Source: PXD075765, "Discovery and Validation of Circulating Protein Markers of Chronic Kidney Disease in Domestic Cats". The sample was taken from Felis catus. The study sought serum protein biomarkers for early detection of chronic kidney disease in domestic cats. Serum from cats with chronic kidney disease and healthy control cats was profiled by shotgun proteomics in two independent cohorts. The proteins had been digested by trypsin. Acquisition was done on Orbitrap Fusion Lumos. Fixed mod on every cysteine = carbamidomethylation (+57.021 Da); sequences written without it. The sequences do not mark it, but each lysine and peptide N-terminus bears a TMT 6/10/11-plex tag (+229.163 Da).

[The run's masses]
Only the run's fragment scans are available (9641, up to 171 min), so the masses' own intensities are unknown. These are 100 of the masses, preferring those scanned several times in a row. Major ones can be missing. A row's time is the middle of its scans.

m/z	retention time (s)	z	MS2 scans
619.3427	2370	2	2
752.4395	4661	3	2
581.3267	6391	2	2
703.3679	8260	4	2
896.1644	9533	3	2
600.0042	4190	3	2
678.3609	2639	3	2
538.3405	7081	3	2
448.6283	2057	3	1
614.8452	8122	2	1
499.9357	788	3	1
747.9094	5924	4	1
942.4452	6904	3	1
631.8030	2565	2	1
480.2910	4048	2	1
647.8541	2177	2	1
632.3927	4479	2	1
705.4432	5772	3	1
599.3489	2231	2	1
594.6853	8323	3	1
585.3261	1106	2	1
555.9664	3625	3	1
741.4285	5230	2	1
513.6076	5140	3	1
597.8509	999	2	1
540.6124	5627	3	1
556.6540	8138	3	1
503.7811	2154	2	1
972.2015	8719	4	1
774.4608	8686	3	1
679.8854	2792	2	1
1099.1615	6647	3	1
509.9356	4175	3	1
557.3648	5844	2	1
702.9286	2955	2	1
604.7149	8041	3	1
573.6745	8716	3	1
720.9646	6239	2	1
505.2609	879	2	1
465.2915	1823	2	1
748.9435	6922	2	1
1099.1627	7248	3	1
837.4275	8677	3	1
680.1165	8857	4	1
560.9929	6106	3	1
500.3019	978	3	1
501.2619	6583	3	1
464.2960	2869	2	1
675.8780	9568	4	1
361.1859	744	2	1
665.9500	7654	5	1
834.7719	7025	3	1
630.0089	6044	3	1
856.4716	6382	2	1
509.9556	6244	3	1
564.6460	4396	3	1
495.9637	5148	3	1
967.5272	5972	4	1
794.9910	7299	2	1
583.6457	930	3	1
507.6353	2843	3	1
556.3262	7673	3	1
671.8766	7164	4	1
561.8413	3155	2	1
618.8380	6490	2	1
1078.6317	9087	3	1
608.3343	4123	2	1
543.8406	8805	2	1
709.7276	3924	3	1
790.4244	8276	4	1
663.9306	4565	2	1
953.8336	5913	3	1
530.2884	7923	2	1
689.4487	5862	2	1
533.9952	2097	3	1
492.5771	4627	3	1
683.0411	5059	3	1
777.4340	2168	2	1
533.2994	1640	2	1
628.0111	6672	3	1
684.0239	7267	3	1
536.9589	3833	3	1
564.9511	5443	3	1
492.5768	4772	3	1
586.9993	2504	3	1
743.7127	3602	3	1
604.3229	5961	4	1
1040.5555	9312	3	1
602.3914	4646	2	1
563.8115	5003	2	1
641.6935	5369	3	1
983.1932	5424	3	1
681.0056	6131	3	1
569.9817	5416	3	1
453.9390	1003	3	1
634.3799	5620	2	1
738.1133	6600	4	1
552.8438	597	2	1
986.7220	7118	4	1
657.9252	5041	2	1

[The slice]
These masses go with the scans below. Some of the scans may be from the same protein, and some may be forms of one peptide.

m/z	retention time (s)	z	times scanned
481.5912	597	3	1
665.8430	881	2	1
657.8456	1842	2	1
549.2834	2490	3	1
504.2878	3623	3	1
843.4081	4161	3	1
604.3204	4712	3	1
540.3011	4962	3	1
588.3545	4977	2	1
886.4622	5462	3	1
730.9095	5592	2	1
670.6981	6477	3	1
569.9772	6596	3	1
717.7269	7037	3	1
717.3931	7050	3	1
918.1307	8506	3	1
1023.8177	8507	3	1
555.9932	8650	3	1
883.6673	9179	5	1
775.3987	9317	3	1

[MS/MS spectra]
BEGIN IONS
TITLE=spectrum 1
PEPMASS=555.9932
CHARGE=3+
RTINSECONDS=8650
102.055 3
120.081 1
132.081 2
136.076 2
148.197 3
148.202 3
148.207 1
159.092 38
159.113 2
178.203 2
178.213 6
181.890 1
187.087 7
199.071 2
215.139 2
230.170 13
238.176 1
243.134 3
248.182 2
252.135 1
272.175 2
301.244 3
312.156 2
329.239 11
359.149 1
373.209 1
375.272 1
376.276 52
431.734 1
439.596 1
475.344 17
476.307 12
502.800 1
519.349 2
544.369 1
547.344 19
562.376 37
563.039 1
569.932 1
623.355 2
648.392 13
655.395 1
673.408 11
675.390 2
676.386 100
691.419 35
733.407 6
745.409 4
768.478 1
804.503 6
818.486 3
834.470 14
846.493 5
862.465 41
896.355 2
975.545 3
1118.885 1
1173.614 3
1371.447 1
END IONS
Leading candidate: VFAEWLESVK (prob. 99%)
Fragment ions: [(376.276, "y1"), (475.344, "y2"), (238.176, "y2++"), (562.376, "y3"), (691.419, "y4"), (804.503, "y5"), (329.239, "b1"), (476.307, "b2"), (547.344, "b3"), (676.386, "b4"), (862.465, "b5"), (975.545, "b6"), (544.369, "y3-H2O"), (673.408, "y4-H2O"), (1173.614, "b8-H2O"), (301.244, "a1"), (519.349, "a3"), (648.392, "a4"), (834.470, "a5"), (215.139, "internal-LE-CO"), (243.134, "internal-LE"), (102.055, "imm(E)"), (120.081, "imm(F)"), (159.092, "imm(W)"), (230.170, "tag ion")]

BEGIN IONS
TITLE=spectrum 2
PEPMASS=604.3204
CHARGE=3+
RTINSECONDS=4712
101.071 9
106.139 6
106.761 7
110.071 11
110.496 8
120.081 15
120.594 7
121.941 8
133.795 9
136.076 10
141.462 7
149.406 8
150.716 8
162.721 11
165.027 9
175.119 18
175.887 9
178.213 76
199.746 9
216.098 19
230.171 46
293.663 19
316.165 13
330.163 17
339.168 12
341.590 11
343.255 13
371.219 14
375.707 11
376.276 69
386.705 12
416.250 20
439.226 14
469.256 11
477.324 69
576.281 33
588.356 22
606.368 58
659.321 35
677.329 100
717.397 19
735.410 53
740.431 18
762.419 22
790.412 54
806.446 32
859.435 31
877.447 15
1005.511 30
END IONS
Leading candidate: WCTISQAEETK (prob. 99%)
Fragment ions: [(376.276, "y1"), (477.324, "y2"), (606.368, "y3"), (735.410, "y4"), (806.446, "y5"), (416.250, "b1"), (576.281, "b2"), (677.329, "b3"), (790.412, "b4"), (877.447, "b5"), (1005.511, "b6"), (588.356, "y3-H2O"), (717.397, "y4-H2O"), (659.321, "b3-H2O"), (859.435, "b5-H2O"), (762.419, "a4"), (216.098, "internal-SQ"), (101.071, "imm(Q)"), (230.171, "tag ion")]

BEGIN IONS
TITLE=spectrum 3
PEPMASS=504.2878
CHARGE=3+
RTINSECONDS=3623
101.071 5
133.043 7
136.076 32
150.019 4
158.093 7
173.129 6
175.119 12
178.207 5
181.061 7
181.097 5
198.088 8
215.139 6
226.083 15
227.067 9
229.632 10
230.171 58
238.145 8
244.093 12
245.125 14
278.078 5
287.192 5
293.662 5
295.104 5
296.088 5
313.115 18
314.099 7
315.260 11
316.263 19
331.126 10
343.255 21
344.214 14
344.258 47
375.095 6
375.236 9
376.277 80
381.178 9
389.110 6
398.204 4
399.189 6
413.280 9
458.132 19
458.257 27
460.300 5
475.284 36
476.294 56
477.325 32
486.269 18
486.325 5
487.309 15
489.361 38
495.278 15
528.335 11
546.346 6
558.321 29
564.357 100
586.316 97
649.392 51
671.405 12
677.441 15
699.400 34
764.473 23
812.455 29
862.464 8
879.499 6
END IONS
Leading candidate: GGNQLYCIK (prob. 99%)
Fragment ions: [(376.277, "y1"), (489.361, "y2"), (649.392, "y3"), (812.455, "y4"), (287.192, "b1"), (344.214, "b2"), (458.257, "b3"), (586.316, "b4"), (699.400, "b5"), (862.464, "b6"), (558.321, "a4"), (671.405, "a5"), (101.071, "imm(Q)"), (133.043, "imm(C(cam))"), (136.076, "imm(Y)"), (230.171, "tag ion")]

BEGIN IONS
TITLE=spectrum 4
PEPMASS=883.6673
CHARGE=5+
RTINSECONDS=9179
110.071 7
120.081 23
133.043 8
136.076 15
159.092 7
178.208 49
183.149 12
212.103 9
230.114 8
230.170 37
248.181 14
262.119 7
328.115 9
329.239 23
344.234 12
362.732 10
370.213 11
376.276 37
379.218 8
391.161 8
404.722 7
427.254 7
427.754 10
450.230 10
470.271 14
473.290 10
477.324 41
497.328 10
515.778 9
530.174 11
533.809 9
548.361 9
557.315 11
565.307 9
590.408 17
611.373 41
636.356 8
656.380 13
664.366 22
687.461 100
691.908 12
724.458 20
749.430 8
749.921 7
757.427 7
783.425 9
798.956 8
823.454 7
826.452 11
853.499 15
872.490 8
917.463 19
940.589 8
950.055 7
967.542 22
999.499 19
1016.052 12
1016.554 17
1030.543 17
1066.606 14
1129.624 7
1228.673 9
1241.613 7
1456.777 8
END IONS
Leading candidate: VPANLENVNFEVQTEEDDLETDFYKDLVPLTK with an M+2 precursor (prob. 80%); or VPANLENVNFEVQ[Deamidated]TEEDDLETDFYKDLVPLTK with an M+1 precursor (prob. 5%)
Fragment ions (first sequence): [(376.276, "y1"), (477.324, "y2"), (590.408, "y3"), (687.461, "y4"), (344.234, "y4++"), (329.239, "b1"), (497.328, "b3"), (611.373, "b4"), (724.458, "b5"), (853.499, "b6"), (967.542, "b7"), (1066.606, "b8"), (1456.777, "b11"), (212.103, "internal-QT-H2O"), (230.114, "internal-QT"), (262.119, "internal-NF"), (391.161, "internal-NFE"), (473.290, "internal-KD"), (636.356, "internal-YKD"), (783.425, "internal-DFYK"), (120.081, "imm(F)"), (136.076, "imm(Y)"), (230.170, "tag ion")]

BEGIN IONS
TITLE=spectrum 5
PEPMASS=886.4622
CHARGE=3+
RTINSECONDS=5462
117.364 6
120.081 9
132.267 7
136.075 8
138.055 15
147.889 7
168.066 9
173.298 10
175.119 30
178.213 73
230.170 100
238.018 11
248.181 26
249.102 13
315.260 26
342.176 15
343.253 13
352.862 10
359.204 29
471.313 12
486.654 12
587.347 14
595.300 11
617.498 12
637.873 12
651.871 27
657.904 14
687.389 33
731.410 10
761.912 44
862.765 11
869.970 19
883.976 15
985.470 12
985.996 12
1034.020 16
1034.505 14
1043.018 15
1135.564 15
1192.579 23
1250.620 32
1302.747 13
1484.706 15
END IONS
Leading candidate: IQTDKEEYGPFCGTTLPSR (prob. 99%)
Fragment ions: [(175.119, "y1"), (359.204, "y3"), (731.410, "y7"), (1135.564, "y10"), (1192.579, "y11"), (1484.706, "y13"), (985.996, "y15++"), (343.253, "b1"), (471.313, "b2"), (687.389, "b4"), (587.347, "b6++"), (1302.747, "b7"), (651.871, "b7++"), (761.912, "b9++"), (883.976, "b11++"), (1043.018, "b14++"), (342.176, "y3-NH3"), (1034.020, "b14-H2O++"), (1034.505, "b14-NH3++"), (315.260, "a1"), (120.081, "imm(F)"), (136.075, "imm(Y)"), (230.170, "tag ion")]

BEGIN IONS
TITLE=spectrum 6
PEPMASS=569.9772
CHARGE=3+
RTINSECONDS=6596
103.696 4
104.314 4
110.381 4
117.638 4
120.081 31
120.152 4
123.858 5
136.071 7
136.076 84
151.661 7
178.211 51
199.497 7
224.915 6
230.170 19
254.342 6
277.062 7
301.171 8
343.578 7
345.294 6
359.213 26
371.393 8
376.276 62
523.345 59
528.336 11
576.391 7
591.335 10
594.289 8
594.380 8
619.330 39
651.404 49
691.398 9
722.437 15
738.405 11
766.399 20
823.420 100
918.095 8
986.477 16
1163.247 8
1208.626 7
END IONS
Leading candidate: EPYFGYAGAFK (prob. 99%)
Fragment ions: [(376.276, "y1"), (523.345, "y2"), (594.380, "y3"), (651.404, "y4"), (722.437, "y5"), (359.213, "b1"), (619.330, "b3"), (766.399, "b4"), (823.420, "b5"), (986.477, "b6"), (591.335, "a3"), (738.405, "a4"), (120.081, "imm(F)"), (136.076, "imm(Y)"), (230.170, "tag ion")]

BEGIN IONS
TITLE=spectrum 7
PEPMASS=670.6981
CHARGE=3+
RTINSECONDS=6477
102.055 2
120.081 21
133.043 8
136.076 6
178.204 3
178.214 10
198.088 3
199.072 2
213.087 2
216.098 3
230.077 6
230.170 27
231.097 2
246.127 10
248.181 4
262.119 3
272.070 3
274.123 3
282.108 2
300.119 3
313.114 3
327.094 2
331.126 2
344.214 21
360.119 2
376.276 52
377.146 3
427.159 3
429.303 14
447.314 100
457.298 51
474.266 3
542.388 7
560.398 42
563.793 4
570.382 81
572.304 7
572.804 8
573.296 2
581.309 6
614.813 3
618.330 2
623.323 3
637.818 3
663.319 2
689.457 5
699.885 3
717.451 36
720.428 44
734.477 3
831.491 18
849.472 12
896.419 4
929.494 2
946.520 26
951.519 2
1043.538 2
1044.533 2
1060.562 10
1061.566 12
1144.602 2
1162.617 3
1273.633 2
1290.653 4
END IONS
Leading candidate: NLLFNDNTECLAK (prob. 99%)
Fragment ions: [(376.276, "y1"), (447.314, "y2"), (560.398, "y3"), (720.428, "y4"), (849.472, "y5"), (344.214, "b1"), (457.298, "b2"), (570.382, "b3"), (717.451, "b4"), (831.491, "b5"), (946.520, "b6"), (1060.562, "b7"), (1290.653, "b9"), (929.494, "b6-NH3"), (1043.538, "b7-NH3"), (1273.633, "b9-NH3"), (429.303, "a2"), (542.388, "a3"), (689.457, "a4"), (198.088, "internal-NT-H2O"), (213.087, "internal-TE-H2O"), (216.098, "internal-NT"), (230.077, "internal-ND"), (231.097, "internal-TE"), (246.127, "internal-CL-CO"), (262.119, "internal-FN"), (274.123, "internal-CL"), (313.114, "internal-DNT-H2O"), (331.126, "internal-DNT"), (377.146, "internal-FND"), (102.055, "imm(E)"), (120.081, "imm(F)"), (133.043, "imm(C(cam))"), (230.170, "tag ion"), (1044.533, "b7-NH3 M+1"), (1061.566, "b7 M+1")]

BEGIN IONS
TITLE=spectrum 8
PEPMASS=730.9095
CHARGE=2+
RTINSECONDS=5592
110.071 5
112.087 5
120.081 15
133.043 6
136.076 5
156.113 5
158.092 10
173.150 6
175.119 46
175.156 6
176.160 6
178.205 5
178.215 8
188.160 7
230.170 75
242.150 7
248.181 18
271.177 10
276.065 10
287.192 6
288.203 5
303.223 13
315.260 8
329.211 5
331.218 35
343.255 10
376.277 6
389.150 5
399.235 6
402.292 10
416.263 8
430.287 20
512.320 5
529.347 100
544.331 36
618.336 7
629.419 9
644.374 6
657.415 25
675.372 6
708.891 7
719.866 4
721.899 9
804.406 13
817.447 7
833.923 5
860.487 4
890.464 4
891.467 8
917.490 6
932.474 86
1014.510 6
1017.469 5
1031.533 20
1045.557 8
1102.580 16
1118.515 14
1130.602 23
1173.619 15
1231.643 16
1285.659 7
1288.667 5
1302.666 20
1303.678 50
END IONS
Leading candidate: TVNICDIGAIR (prob. 99%)
Fragment ions: [(175.119, "y1"), (288.203, "y2"), (416.263, "y4"), (529.347, "y5"), (644.374, "y6"), (804.406, "y7"), (917.490, "y8"), (1031.533, "y9"), (1130.602, "y10"), (331.218, "b1"), (430.287, "b2"), (544.331, "b3"), (657.415, "b4"), (817.447, "b5"), (932.474, "b6"), (1045.557, "b7"), (1102.580, "b8"), (1173.619, "b9"), (158.092, "y1-NH3"), (271.177, "y2-NH3"), (399.235, "y4-NH3"), (512.320, "y5-NH3"), (1014.510, "y9-NH3"), (303.223, "a1"), (402.292, "a2"), (629.419, "a4"), (721.899, "prec-H2O++"), (242.150, "internal-IGA"), (276.065, "internal-CD"), (389.150, "internal-ICD"), (112.087, "imm(R-NH3)"), (133.043, "imm(C(cam))"), (230.170, "tag ion")]

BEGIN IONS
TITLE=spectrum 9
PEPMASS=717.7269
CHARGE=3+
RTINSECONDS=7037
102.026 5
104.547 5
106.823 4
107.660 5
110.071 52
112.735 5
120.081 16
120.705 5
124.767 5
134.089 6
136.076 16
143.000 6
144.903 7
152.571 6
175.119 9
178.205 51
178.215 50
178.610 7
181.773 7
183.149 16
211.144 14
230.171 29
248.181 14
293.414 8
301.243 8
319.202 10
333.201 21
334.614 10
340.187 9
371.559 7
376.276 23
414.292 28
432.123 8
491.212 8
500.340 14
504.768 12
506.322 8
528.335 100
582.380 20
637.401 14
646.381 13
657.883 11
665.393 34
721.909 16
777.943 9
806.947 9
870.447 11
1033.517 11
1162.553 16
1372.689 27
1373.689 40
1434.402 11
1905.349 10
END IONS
Leading candidate: ALNHLPLEYNFALYSR with an M+1 precursor (prob. 99%)
Fragment ions: [(175.119, "y1"), (870.447, "y7"), (1033.517, "y8"), (1162.553, "y9"), (1372.689, "y11"), (414.292, "b2"), (528.335, "b3"), (665.393, "b4"), (333.201, "b4++"), (500.340, "a3"), (637.401, "a4"), (183.149, "internal-LP-CO"), (211.144, "internal-LP"), (340.187, "internal-PLE"), (110.071, "imm(H)"), (120.081, "imm(F)"), (136.076, "imm(Y)"), (230.171, "tag ion"), (1373.689, "y11 M+1")]

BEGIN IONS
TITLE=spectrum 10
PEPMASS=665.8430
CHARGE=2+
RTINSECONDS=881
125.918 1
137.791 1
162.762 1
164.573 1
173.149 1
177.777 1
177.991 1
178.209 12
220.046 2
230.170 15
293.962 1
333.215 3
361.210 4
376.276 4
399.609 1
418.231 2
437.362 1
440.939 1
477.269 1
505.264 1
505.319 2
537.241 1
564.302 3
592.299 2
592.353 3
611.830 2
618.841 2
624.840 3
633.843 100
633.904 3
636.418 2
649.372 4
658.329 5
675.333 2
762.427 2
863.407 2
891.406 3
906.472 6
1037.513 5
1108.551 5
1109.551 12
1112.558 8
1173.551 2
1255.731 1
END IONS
Leading candidate: MGSSM[Oxidation]SEK (prob. 90%)
Fragment ions: [(376.276, "y1"), (505.319, "y2"), (592.353, "y3"), (361.210, "b1"), (418.231, "b2"), (505.264, "b3"), (592.299, "b4"), (906.472, "y7-CH4SO"), (675.333, "b5-CH4SO"), (891.406, "b7-CH4SO"), (333.215, "a1"), (477.269, "a3"), (564.302, "a4"), (633.843, "prec-CH4SO++"), (230.170, "tag ion")]

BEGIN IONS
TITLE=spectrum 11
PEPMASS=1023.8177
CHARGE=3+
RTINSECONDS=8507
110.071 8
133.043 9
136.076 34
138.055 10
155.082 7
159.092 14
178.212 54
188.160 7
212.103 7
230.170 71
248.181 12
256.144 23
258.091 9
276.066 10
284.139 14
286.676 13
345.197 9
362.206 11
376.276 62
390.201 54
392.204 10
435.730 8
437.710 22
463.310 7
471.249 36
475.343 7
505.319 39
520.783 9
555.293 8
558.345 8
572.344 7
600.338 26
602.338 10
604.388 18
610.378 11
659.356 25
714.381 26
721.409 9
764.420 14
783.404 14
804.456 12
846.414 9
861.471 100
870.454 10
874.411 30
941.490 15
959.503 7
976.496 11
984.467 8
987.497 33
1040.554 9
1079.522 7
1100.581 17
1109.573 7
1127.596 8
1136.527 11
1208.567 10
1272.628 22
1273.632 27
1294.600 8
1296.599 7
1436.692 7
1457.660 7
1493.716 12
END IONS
Leading candidate: CPINCLLGDYGPWSACDPCVEK (prob. 99%)
Fragment ions: [(376.276, "y1"), (505.319, "y2"), (604.388, "y3"), (764.420, "y4"), (861.471, "y5"), (976.496, "y6"), (1136.527, "y7"), (1294.600, "y9"), (390.201, "b1"), (600.338, "b3"), (714.381, "b4"), (874.411, "b5"), (987.497, "b6"), (1100.581, "b7"), (1272.628, "b9"), (362.206, "a1"), (572.344, "a3"), (846.414, "a5"), (959.503, "a6"), (155.082, "internal-GP"), (256.144, "internal-PW-CO"), (258.091, "internal-PC"), (276.066, "internal-CD"), (284.139, "internal-PW"), (133.043, "imm(C(cam))"), (136.076, "imm(Y)"), (159.092, "imm(W)"), (230.170, "tag ion"), (1273.632, "b9 M+1")]

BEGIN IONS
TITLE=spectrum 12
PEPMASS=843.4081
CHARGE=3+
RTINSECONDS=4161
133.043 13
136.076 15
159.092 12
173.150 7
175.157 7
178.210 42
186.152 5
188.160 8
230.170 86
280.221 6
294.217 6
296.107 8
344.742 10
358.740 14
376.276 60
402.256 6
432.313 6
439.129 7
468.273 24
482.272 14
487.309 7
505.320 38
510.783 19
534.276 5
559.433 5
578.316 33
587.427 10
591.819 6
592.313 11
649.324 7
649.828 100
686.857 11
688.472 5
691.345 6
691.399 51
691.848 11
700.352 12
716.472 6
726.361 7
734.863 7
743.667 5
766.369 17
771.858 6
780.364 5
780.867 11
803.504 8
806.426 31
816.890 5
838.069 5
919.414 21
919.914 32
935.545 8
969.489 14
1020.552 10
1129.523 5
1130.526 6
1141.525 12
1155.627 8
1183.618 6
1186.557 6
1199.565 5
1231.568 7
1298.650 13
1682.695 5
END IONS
Leading candidate: KESCGYDTCYDWEK (prob. 99%)
Fragment ions: [(376.276, "y1"), (505.320, "y2"), (691.399, "y3"), (806.426, "y4"), (969.489, "y5"), (1129.523, "y6"), (587.427, "b1"), (294.217, "b1++"), (716.472, "b2"), (358.740, "b2++"), (803.504, "b3"), (402.256, "b3++"), (482.272, "b4++"), (1020.552, "b5"), (510.783, "b5++"), (1183.618, "b6"), (592.313, "b6++"), (1298.650, "b7"), (649.828, "b7++"), (700.352, "b8++"), (780.364, "b9++"), (919.414, "b11++"), (487.309, "y2-H2O"), (691.345, "b8-H2O++"), (771.858, "b9-NH3++"), (559.433, "a1"), (688.472, "a2"), (1155.627, "a6"), (439.129, "internal-CYD"), (133.043, "imm(C(cam))"), (136.076, "imm(Y)"), (159.092, "imm(W)"), (230.170, "tag ion"), (919.914, "b11++ M+1"), (1130.526, "y6 M+1")]

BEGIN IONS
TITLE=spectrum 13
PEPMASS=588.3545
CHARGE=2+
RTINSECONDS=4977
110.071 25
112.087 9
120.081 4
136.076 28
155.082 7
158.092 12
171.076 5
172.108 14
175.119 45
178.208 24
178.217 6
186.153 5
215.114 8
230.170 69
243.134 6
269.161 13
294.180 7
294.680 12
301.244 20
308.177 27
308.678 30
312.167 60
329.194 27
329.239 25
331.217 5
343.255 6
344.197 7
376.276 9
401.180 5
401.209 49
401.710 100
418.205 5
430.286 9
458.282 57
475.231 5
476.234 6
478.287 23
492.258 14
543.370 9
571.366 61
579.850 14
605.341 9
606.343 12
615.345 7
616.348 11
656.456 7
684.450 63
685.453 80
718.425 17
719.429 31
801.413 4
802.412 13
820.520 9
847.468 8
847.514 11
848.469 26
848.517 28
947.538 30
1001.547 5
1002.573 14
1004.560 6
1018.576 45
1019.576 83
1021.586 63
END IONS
Leading candidate: VEILYPGR (prob. 99%)
Fragment ions: [(175.119, "y1"), (329.194, "y3"), (492.258, "y4"), (605.341, "y5"), (718.425, "y6"), (847.468, "y7"), (329.239, "b1"), (458.282, "b2"), (571.366, "b3"), (684.450, "b4"), (847.514, "b5"), (158.092, "y1-NH3"), (215.114, "y2-NH3"), (312.167, "y3-NH3"), (475.231, "y4-NH3"), (301.244, "a1"), (430.286, "a2"), (543.370, "a3"), (656.456, "a4"), (112.087, "imm(R-NH3)"), (136.076, "imm(Y)"), (230.170, "tag ion")]

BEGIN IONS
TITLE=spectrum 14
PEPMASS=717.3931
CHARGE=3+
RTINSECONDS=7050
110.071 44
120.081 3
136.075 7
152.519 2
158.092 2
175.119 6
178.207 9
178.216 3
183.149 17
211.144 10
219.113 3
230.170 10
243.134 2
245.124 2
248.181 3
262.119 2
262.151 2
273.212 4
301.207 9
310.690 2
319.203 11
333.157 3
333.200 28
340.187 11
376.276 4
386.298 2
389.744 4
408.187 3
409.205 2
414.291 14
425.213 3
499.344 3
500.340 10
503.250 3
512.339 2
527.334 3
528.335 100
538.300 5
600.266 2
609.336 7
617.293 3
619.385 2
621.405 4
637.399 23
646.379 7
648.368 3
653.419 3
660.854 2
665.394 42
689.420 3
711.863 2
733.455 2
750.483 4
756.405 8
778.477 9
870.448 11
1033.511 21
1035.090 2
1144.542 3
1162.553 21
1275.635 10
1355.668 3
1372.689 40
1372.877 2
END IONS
Leading candidate: ALNHLPLEYNFALYSR (prob. 99%)
Fragment ions: [(175.119, "y1"), (262.151, "y2"), (425.213, "y3"), (538.300, "y4"), (609.336, "y5"), (756.405, "y6"), (870.448, "y7"), (1033.511, "y8"), (1162.553, "y9"), (1275.635, "y10"), (1372.689, "y11"), (301.207, "b1"), (414.291, "b2"), (528.335, "b3"), (665.394, "b4"), (333.200, "b4++"), (778.477, "b5"), (389.744, "b5++"), (158.092, "y1-NH3"), (245.124, "y2-NH3"), (408.187, "y3-NH3"), (1144.542, "y9-H2O"), (1355.668, "y11-NH3"), (648.368, "b4-NH3"), (273.212, "a1"), (386.298, "a2"), (500.340, "a3"), (637.399, "a4"), (750.483, "a5"), (183.149, "internal-LP-CO"), (211.144, "internal-LP"), (219.113, "internal-FA"), (243.134, "internal-LE"), (262.119, "internal-NF"), (333.157, "internal-NFA"), (340.187, "internal-PLE"), (503.250, "internal-PLEY"), (617.293, "internal-PLEYN"), (110.071, "imm(H)"), (120.081, "imm(F)"), (136.075, "imm(Y)"), (230.170, "tag ion")]

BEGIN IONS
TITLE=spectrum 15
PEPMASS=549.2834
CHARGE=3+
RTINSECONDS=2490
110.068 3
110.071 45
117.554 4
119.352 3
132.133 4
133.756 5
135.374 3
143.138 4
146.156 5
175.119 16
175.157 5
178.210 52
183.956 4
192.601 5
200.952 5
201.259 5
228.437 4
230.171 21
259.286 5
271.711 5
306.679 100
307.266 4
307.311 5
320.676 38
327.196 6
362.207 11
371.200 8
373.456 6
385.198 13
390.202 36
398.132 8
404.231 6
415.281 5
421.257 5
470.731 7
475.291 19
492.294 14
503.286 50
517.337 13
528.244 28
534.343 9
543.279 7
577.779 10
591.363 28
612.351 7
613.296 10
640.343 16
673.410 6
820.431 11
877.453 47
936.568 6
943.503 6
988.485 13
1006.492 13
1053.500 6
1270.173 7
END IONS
Leading candidate: CLHEGGGDVAFVR (prob. 99%)
Fragment ions: [(175.119, "y1"), (421.257, "y3"), (492.294, "y4"), (591.363, "y5"), (820.431, "y8"), (877.453, "y9"), (1006.492, "y10"), (390.202, "b1"), (503.286, "b2"), (640.343, "b3"), (320.676, "b3++"), (385.198, "b4++"), (470.731, "b7++"), (528.244, "b8++"), (577.779, "b9++"), (613.296, "b10++"), (404.231, "y3-NH3"), (988.485, "y10-H2O"), (362.207, "a1"), (475.291, "a2"), (612.351, "a3"), (543.279, "prec-H2O+++"), (110.071, "imm(H)"), (230.171, "tag ion")]

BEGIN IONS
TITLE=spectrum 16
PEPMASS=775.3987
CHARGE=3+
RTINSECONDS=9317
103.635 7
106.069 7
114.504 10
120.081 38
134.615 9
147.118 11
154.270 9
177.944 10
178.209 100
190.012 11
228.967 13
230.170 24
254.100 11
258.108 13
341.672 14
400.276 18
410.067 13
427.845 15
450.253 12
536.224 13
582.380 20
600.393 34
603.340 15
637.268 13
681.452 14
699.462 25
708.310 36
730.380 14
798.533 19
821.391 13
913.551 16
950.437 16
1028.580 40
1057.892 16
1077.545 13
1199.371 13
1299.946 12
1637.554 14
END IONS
Leading candidate: GILSVVDDFAQEIATCNSR (prob. 99%)
Fragment ions: [(536.224, "y4"), (637.268, "y5"), (708.310, "y6"), (821.391, "y7"), (950.437, "y8"), (400.276, "b2"), (600.393, "b4"), (699.462, "b5"), (798.533, "b6"), (913.551, "b7"), (1028.580, "b8"), (582.380, "b4-H2O"), (681.452, "b5-H2O"), (258.108, "internal-QE"), (120.081, "imm(F)"), (230.170, "tag ion")]

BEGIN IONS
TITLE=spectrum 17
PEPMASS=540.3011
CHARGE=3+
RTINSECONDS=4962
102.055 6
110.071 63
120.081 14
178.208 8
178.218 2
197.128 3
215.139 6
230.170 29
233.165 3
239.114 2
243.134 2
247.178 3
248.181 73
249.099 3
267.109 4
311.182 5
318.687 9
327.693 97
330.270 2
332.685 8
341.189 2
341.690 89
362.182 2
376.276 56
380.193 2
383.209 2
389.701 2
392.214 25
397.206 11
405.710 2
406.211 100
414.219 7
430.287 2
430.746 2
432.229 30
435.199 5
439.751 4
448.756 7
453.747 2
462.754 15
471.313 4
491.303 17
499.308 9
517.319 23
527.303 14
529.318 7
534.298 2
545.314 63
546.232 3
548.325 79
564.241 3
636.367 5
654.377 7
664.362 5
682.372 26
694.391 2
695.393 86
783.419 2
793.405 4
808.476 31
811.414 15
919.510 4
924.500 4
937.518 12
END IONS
Leading candidate: unassigned

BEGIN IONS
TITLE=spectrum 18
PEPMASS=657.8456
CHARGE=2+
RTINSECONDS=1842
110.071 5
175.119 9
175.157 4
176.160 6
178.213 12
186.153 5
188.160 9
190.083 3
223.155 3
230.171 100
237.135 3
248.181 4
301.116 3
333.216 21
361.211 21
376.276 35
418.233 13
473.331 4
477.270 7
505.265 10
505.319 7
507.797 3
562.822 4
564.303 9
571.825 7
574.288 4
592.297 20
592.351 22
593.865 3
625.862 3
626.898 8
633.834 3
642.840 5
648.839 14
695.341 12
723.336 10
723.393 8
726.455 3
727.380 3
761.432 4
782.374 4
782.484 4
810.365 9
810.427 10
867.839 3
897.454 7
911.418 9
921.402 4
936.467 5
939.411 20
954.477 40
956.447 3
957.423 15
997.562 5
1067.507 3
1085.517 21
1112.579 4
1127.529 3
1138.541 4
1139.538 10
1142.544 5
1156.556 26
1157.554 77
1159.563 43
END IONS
Compared with scan 10, the neutral mass is about 15.99 Da lighter. Shared peaks include scan 10's b1, b2, b3, b4, y1, y2 and y3.
Leading candidate: MGSSMSEK (prob. 99%)
Fragment ions: [(376.276, "y1"), (505.319, "y2"), (592.351, "y3"), (723.393, "y4"), (810.427, "y5"), (897.454, "y6"), (954.477, "y7"), (361.211, "b1"), (418.233, "b2"), (505.265, "b3"), (592.297, "b4"), (723.336, "b5"), (810.365, "b6"), (939.411, "b7"), (936.467, "y7-H2O"), (574.288, "b4-H2O"), (921.402, "b7-H2O"), (333.216, "a1"), (477.270, "a3"), (564.303, "a4"), (695.341, "a5"), (782.374, "a6"), (911.418, "a7"), (648.839, "prec-H2O++"), (230.171, "tag ion")]

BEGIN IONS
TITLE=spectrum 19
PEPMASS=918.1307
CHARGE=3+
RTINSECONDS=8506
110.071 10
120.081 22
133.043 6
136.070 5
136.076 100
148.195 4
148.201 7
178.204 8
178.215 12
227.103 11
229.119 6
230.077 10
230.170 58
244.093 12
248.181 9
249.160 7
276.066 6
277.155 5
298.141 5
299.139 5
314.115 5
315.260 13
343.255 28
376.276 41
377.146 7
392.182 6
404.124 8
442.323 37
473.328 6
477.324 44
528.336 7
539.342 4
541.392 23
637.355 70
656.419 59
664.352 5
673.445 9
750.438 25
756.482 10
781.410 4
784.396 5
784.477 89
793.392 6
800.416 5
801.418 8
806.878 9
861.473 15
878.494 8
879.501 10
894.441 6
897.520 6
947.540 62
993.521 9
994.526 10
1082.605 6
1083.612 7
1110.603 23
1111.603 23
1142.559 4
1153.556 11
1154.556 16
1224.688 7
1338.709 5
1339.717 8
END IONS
Leading candidate: IVVDQYYLDNFCDQLCTK (prob. 99%)
Fragment ions: [(376.276, "y1"), (477.324, "y2"), (637.355, "y3"), (750.438, "y4"), (878.494, "y5"), (993.521, "y6"), (1153.556, "y7"), (343.255, "b1"), (442.323, "b2"), (541.392, "b3"), (656.419, "b4"), (784.477, "b5"), (947.540, "b6"), (1110.603, "b7"), (1338.709, "b9"), (861.473, "y5-NH3"), (315.260, "a1"), (756.482, "a5"), (1082.605, "a7"), (229.119, "internal-LD"), (230.077, "internal-DN"), (244.093, "internal-DQ"), (249.160, "internal-YL-CO"), (276.066, "internal-CD"), (277.155, "internal-YL"), (377.146, "internal-DNF"), (392.182, "internal-YLD"), (404.124, "internal-CDQ"), (120.081, "imm(F)"), (133.043, "imm(C(cam))"), (136.076, "imm(Y)"), (230.170, "tag ion"), (994.526, "y6 M+1"), (1083.612, "a7 M+1"), (1111.603, "b7 M+1"), (1339.717, "b9 M+1")]

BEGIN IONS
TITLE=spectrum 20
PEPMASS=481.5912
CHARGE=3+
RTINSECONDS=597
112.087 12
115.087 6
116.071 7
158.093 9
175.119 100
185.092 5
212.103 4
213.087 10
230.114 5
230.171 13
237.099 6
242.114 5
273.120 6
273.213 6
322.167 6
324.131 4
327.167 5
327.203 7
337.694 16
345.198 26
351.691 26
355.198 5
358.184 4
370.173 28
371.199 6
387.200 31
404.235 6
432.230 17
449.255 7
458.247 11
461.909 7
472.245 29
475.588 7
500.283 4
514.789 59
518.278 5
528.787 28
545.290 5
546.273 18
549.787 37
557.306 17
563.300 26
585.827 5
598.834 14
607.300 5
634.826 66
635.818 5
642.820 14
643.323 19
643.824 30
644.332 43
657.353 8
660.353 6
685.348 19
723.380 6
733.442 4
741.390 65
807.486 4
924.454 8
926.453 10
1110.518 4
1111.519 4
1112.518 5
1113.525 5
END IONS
Leading candidate: DSNRPSGIPDR (prob. 99%)
Fragment ions: [(175.119, "y1"), (387.200, "y3"), (500.283, "y4"), (557.306, "y5"), (644.332, "y6"), (741.390, "y7"), (371.199, "y7++"), (449.255, "y8++"), (549.787, "y10++"), (345.198, "b1"), (432.230, "b2"), (546.273, "b3"), (351.691, "b4++"), (472.245, "b7++"), (528.787, "b8++"), (634.826, "b10++"), (158.093, "y1-NH3"), (273.120, "y2-NH3"), (370.173, "y3-NH3"), (723.380, "y7-H2O"), (685.348, "b4-NH3"), (926.453, "b7-NH3"), (404.235, "a2"), (518.278, "a3"), (475.588, "prec-H2O+++"), (185.092, "internal-PS"), (213.087, "internal-PD"), (242.114, "internal-PSG"), (355.198, "internal-PSGI"), (358.184, "internal-SNR"), (112.087, "imm(R-NH3)"), (230.171, "tag ion")]

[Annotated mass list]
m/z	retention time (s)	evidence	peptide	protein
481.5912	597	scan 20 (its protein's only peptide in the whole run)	DSNRPSGIPDR	a variant or close relative of Ig lambda variable (A0A291NH93) (rests on one peptide)
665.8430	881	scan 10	MGSSM[Oxidation]SEK	Complement component C6 (A0ABI7YTL9)
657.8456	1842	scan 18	MGSSMSEK	Complement component C6 (A0ABI7YTL9)
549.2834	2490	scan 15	CLHEGGGDVAFVR	LTF
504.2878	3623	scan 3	GGNQLYCIK	Complement component C6 (A0ABI7YTL9)
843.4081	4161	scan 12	KESCGYDTCYDWEK	Complement component C6 (A0ABI7YTL9)
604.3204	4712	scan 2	WCTISQAEETK	LTF
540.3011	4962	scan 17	not assigned	-
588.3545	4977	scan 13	VEILYPGR	Complement component C6 (A0ABI7YTL9)
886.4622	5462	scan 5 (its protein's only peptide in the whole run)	IQTDKEEYGPFCGTTLPSR	MASP2 (rests on one peptide)
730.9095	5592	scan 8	TVNICDIGAIR	Complement component C6 (A0ABI7YTL9)
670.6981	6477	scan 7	NLLFNDNTECLAK	LTF
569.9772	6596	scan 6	EPYFGYAGAFK	LTF
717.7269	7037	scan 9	ALNHLPLEYNFALYSR with an M+1 precursor	Complement component C6 (A0ABI7YTL9)
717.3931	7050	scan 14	ALNHLPLEYNFALYSR	Complement component C6 (A0ABI7YTL9)
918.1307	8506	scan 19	IVVDQYYLDNFCDQLCTK	Complement component C6 (A0ABI7YTL9)
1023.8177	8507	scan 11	CPINCLLGDYGPWSACDPCVEK	Complement component C6 (A0ABI7YTL9)
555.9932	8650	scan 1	VFAEWLESVK	Complement component C6 (A0ABI7YTL9)
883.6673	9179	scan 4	VPANLENVNFEVQTEEDDLETDFYKDLVPLTK with an M+2 precursor (uncertain)	Complement component C6 (A0ABI7YTL9)
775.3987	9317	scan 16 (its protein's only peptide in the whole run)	GILSVVDDFAQEIATCNSR	BCAM (rests on one peptide)

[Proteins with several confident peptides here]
- Scans 1, 3, 4, 8, 9, 10, 11, 12, 13, 14, 18 and 19: 10 peptides of Complement component C6 (C6, A0ABI7YTL9). These scans cover residues 50-67, 78-99, 231-262, 340-355, 467-476, 857-870, 889-916 and 922-929 of its 932 residues.
- Scans 2, 6, 7 and 15: 4 peptides of Lactotransferrin (LTF, A0ABI7ZHK1). These scans cover residues 27-37, 206-229 and 657-669 of its 723 residues.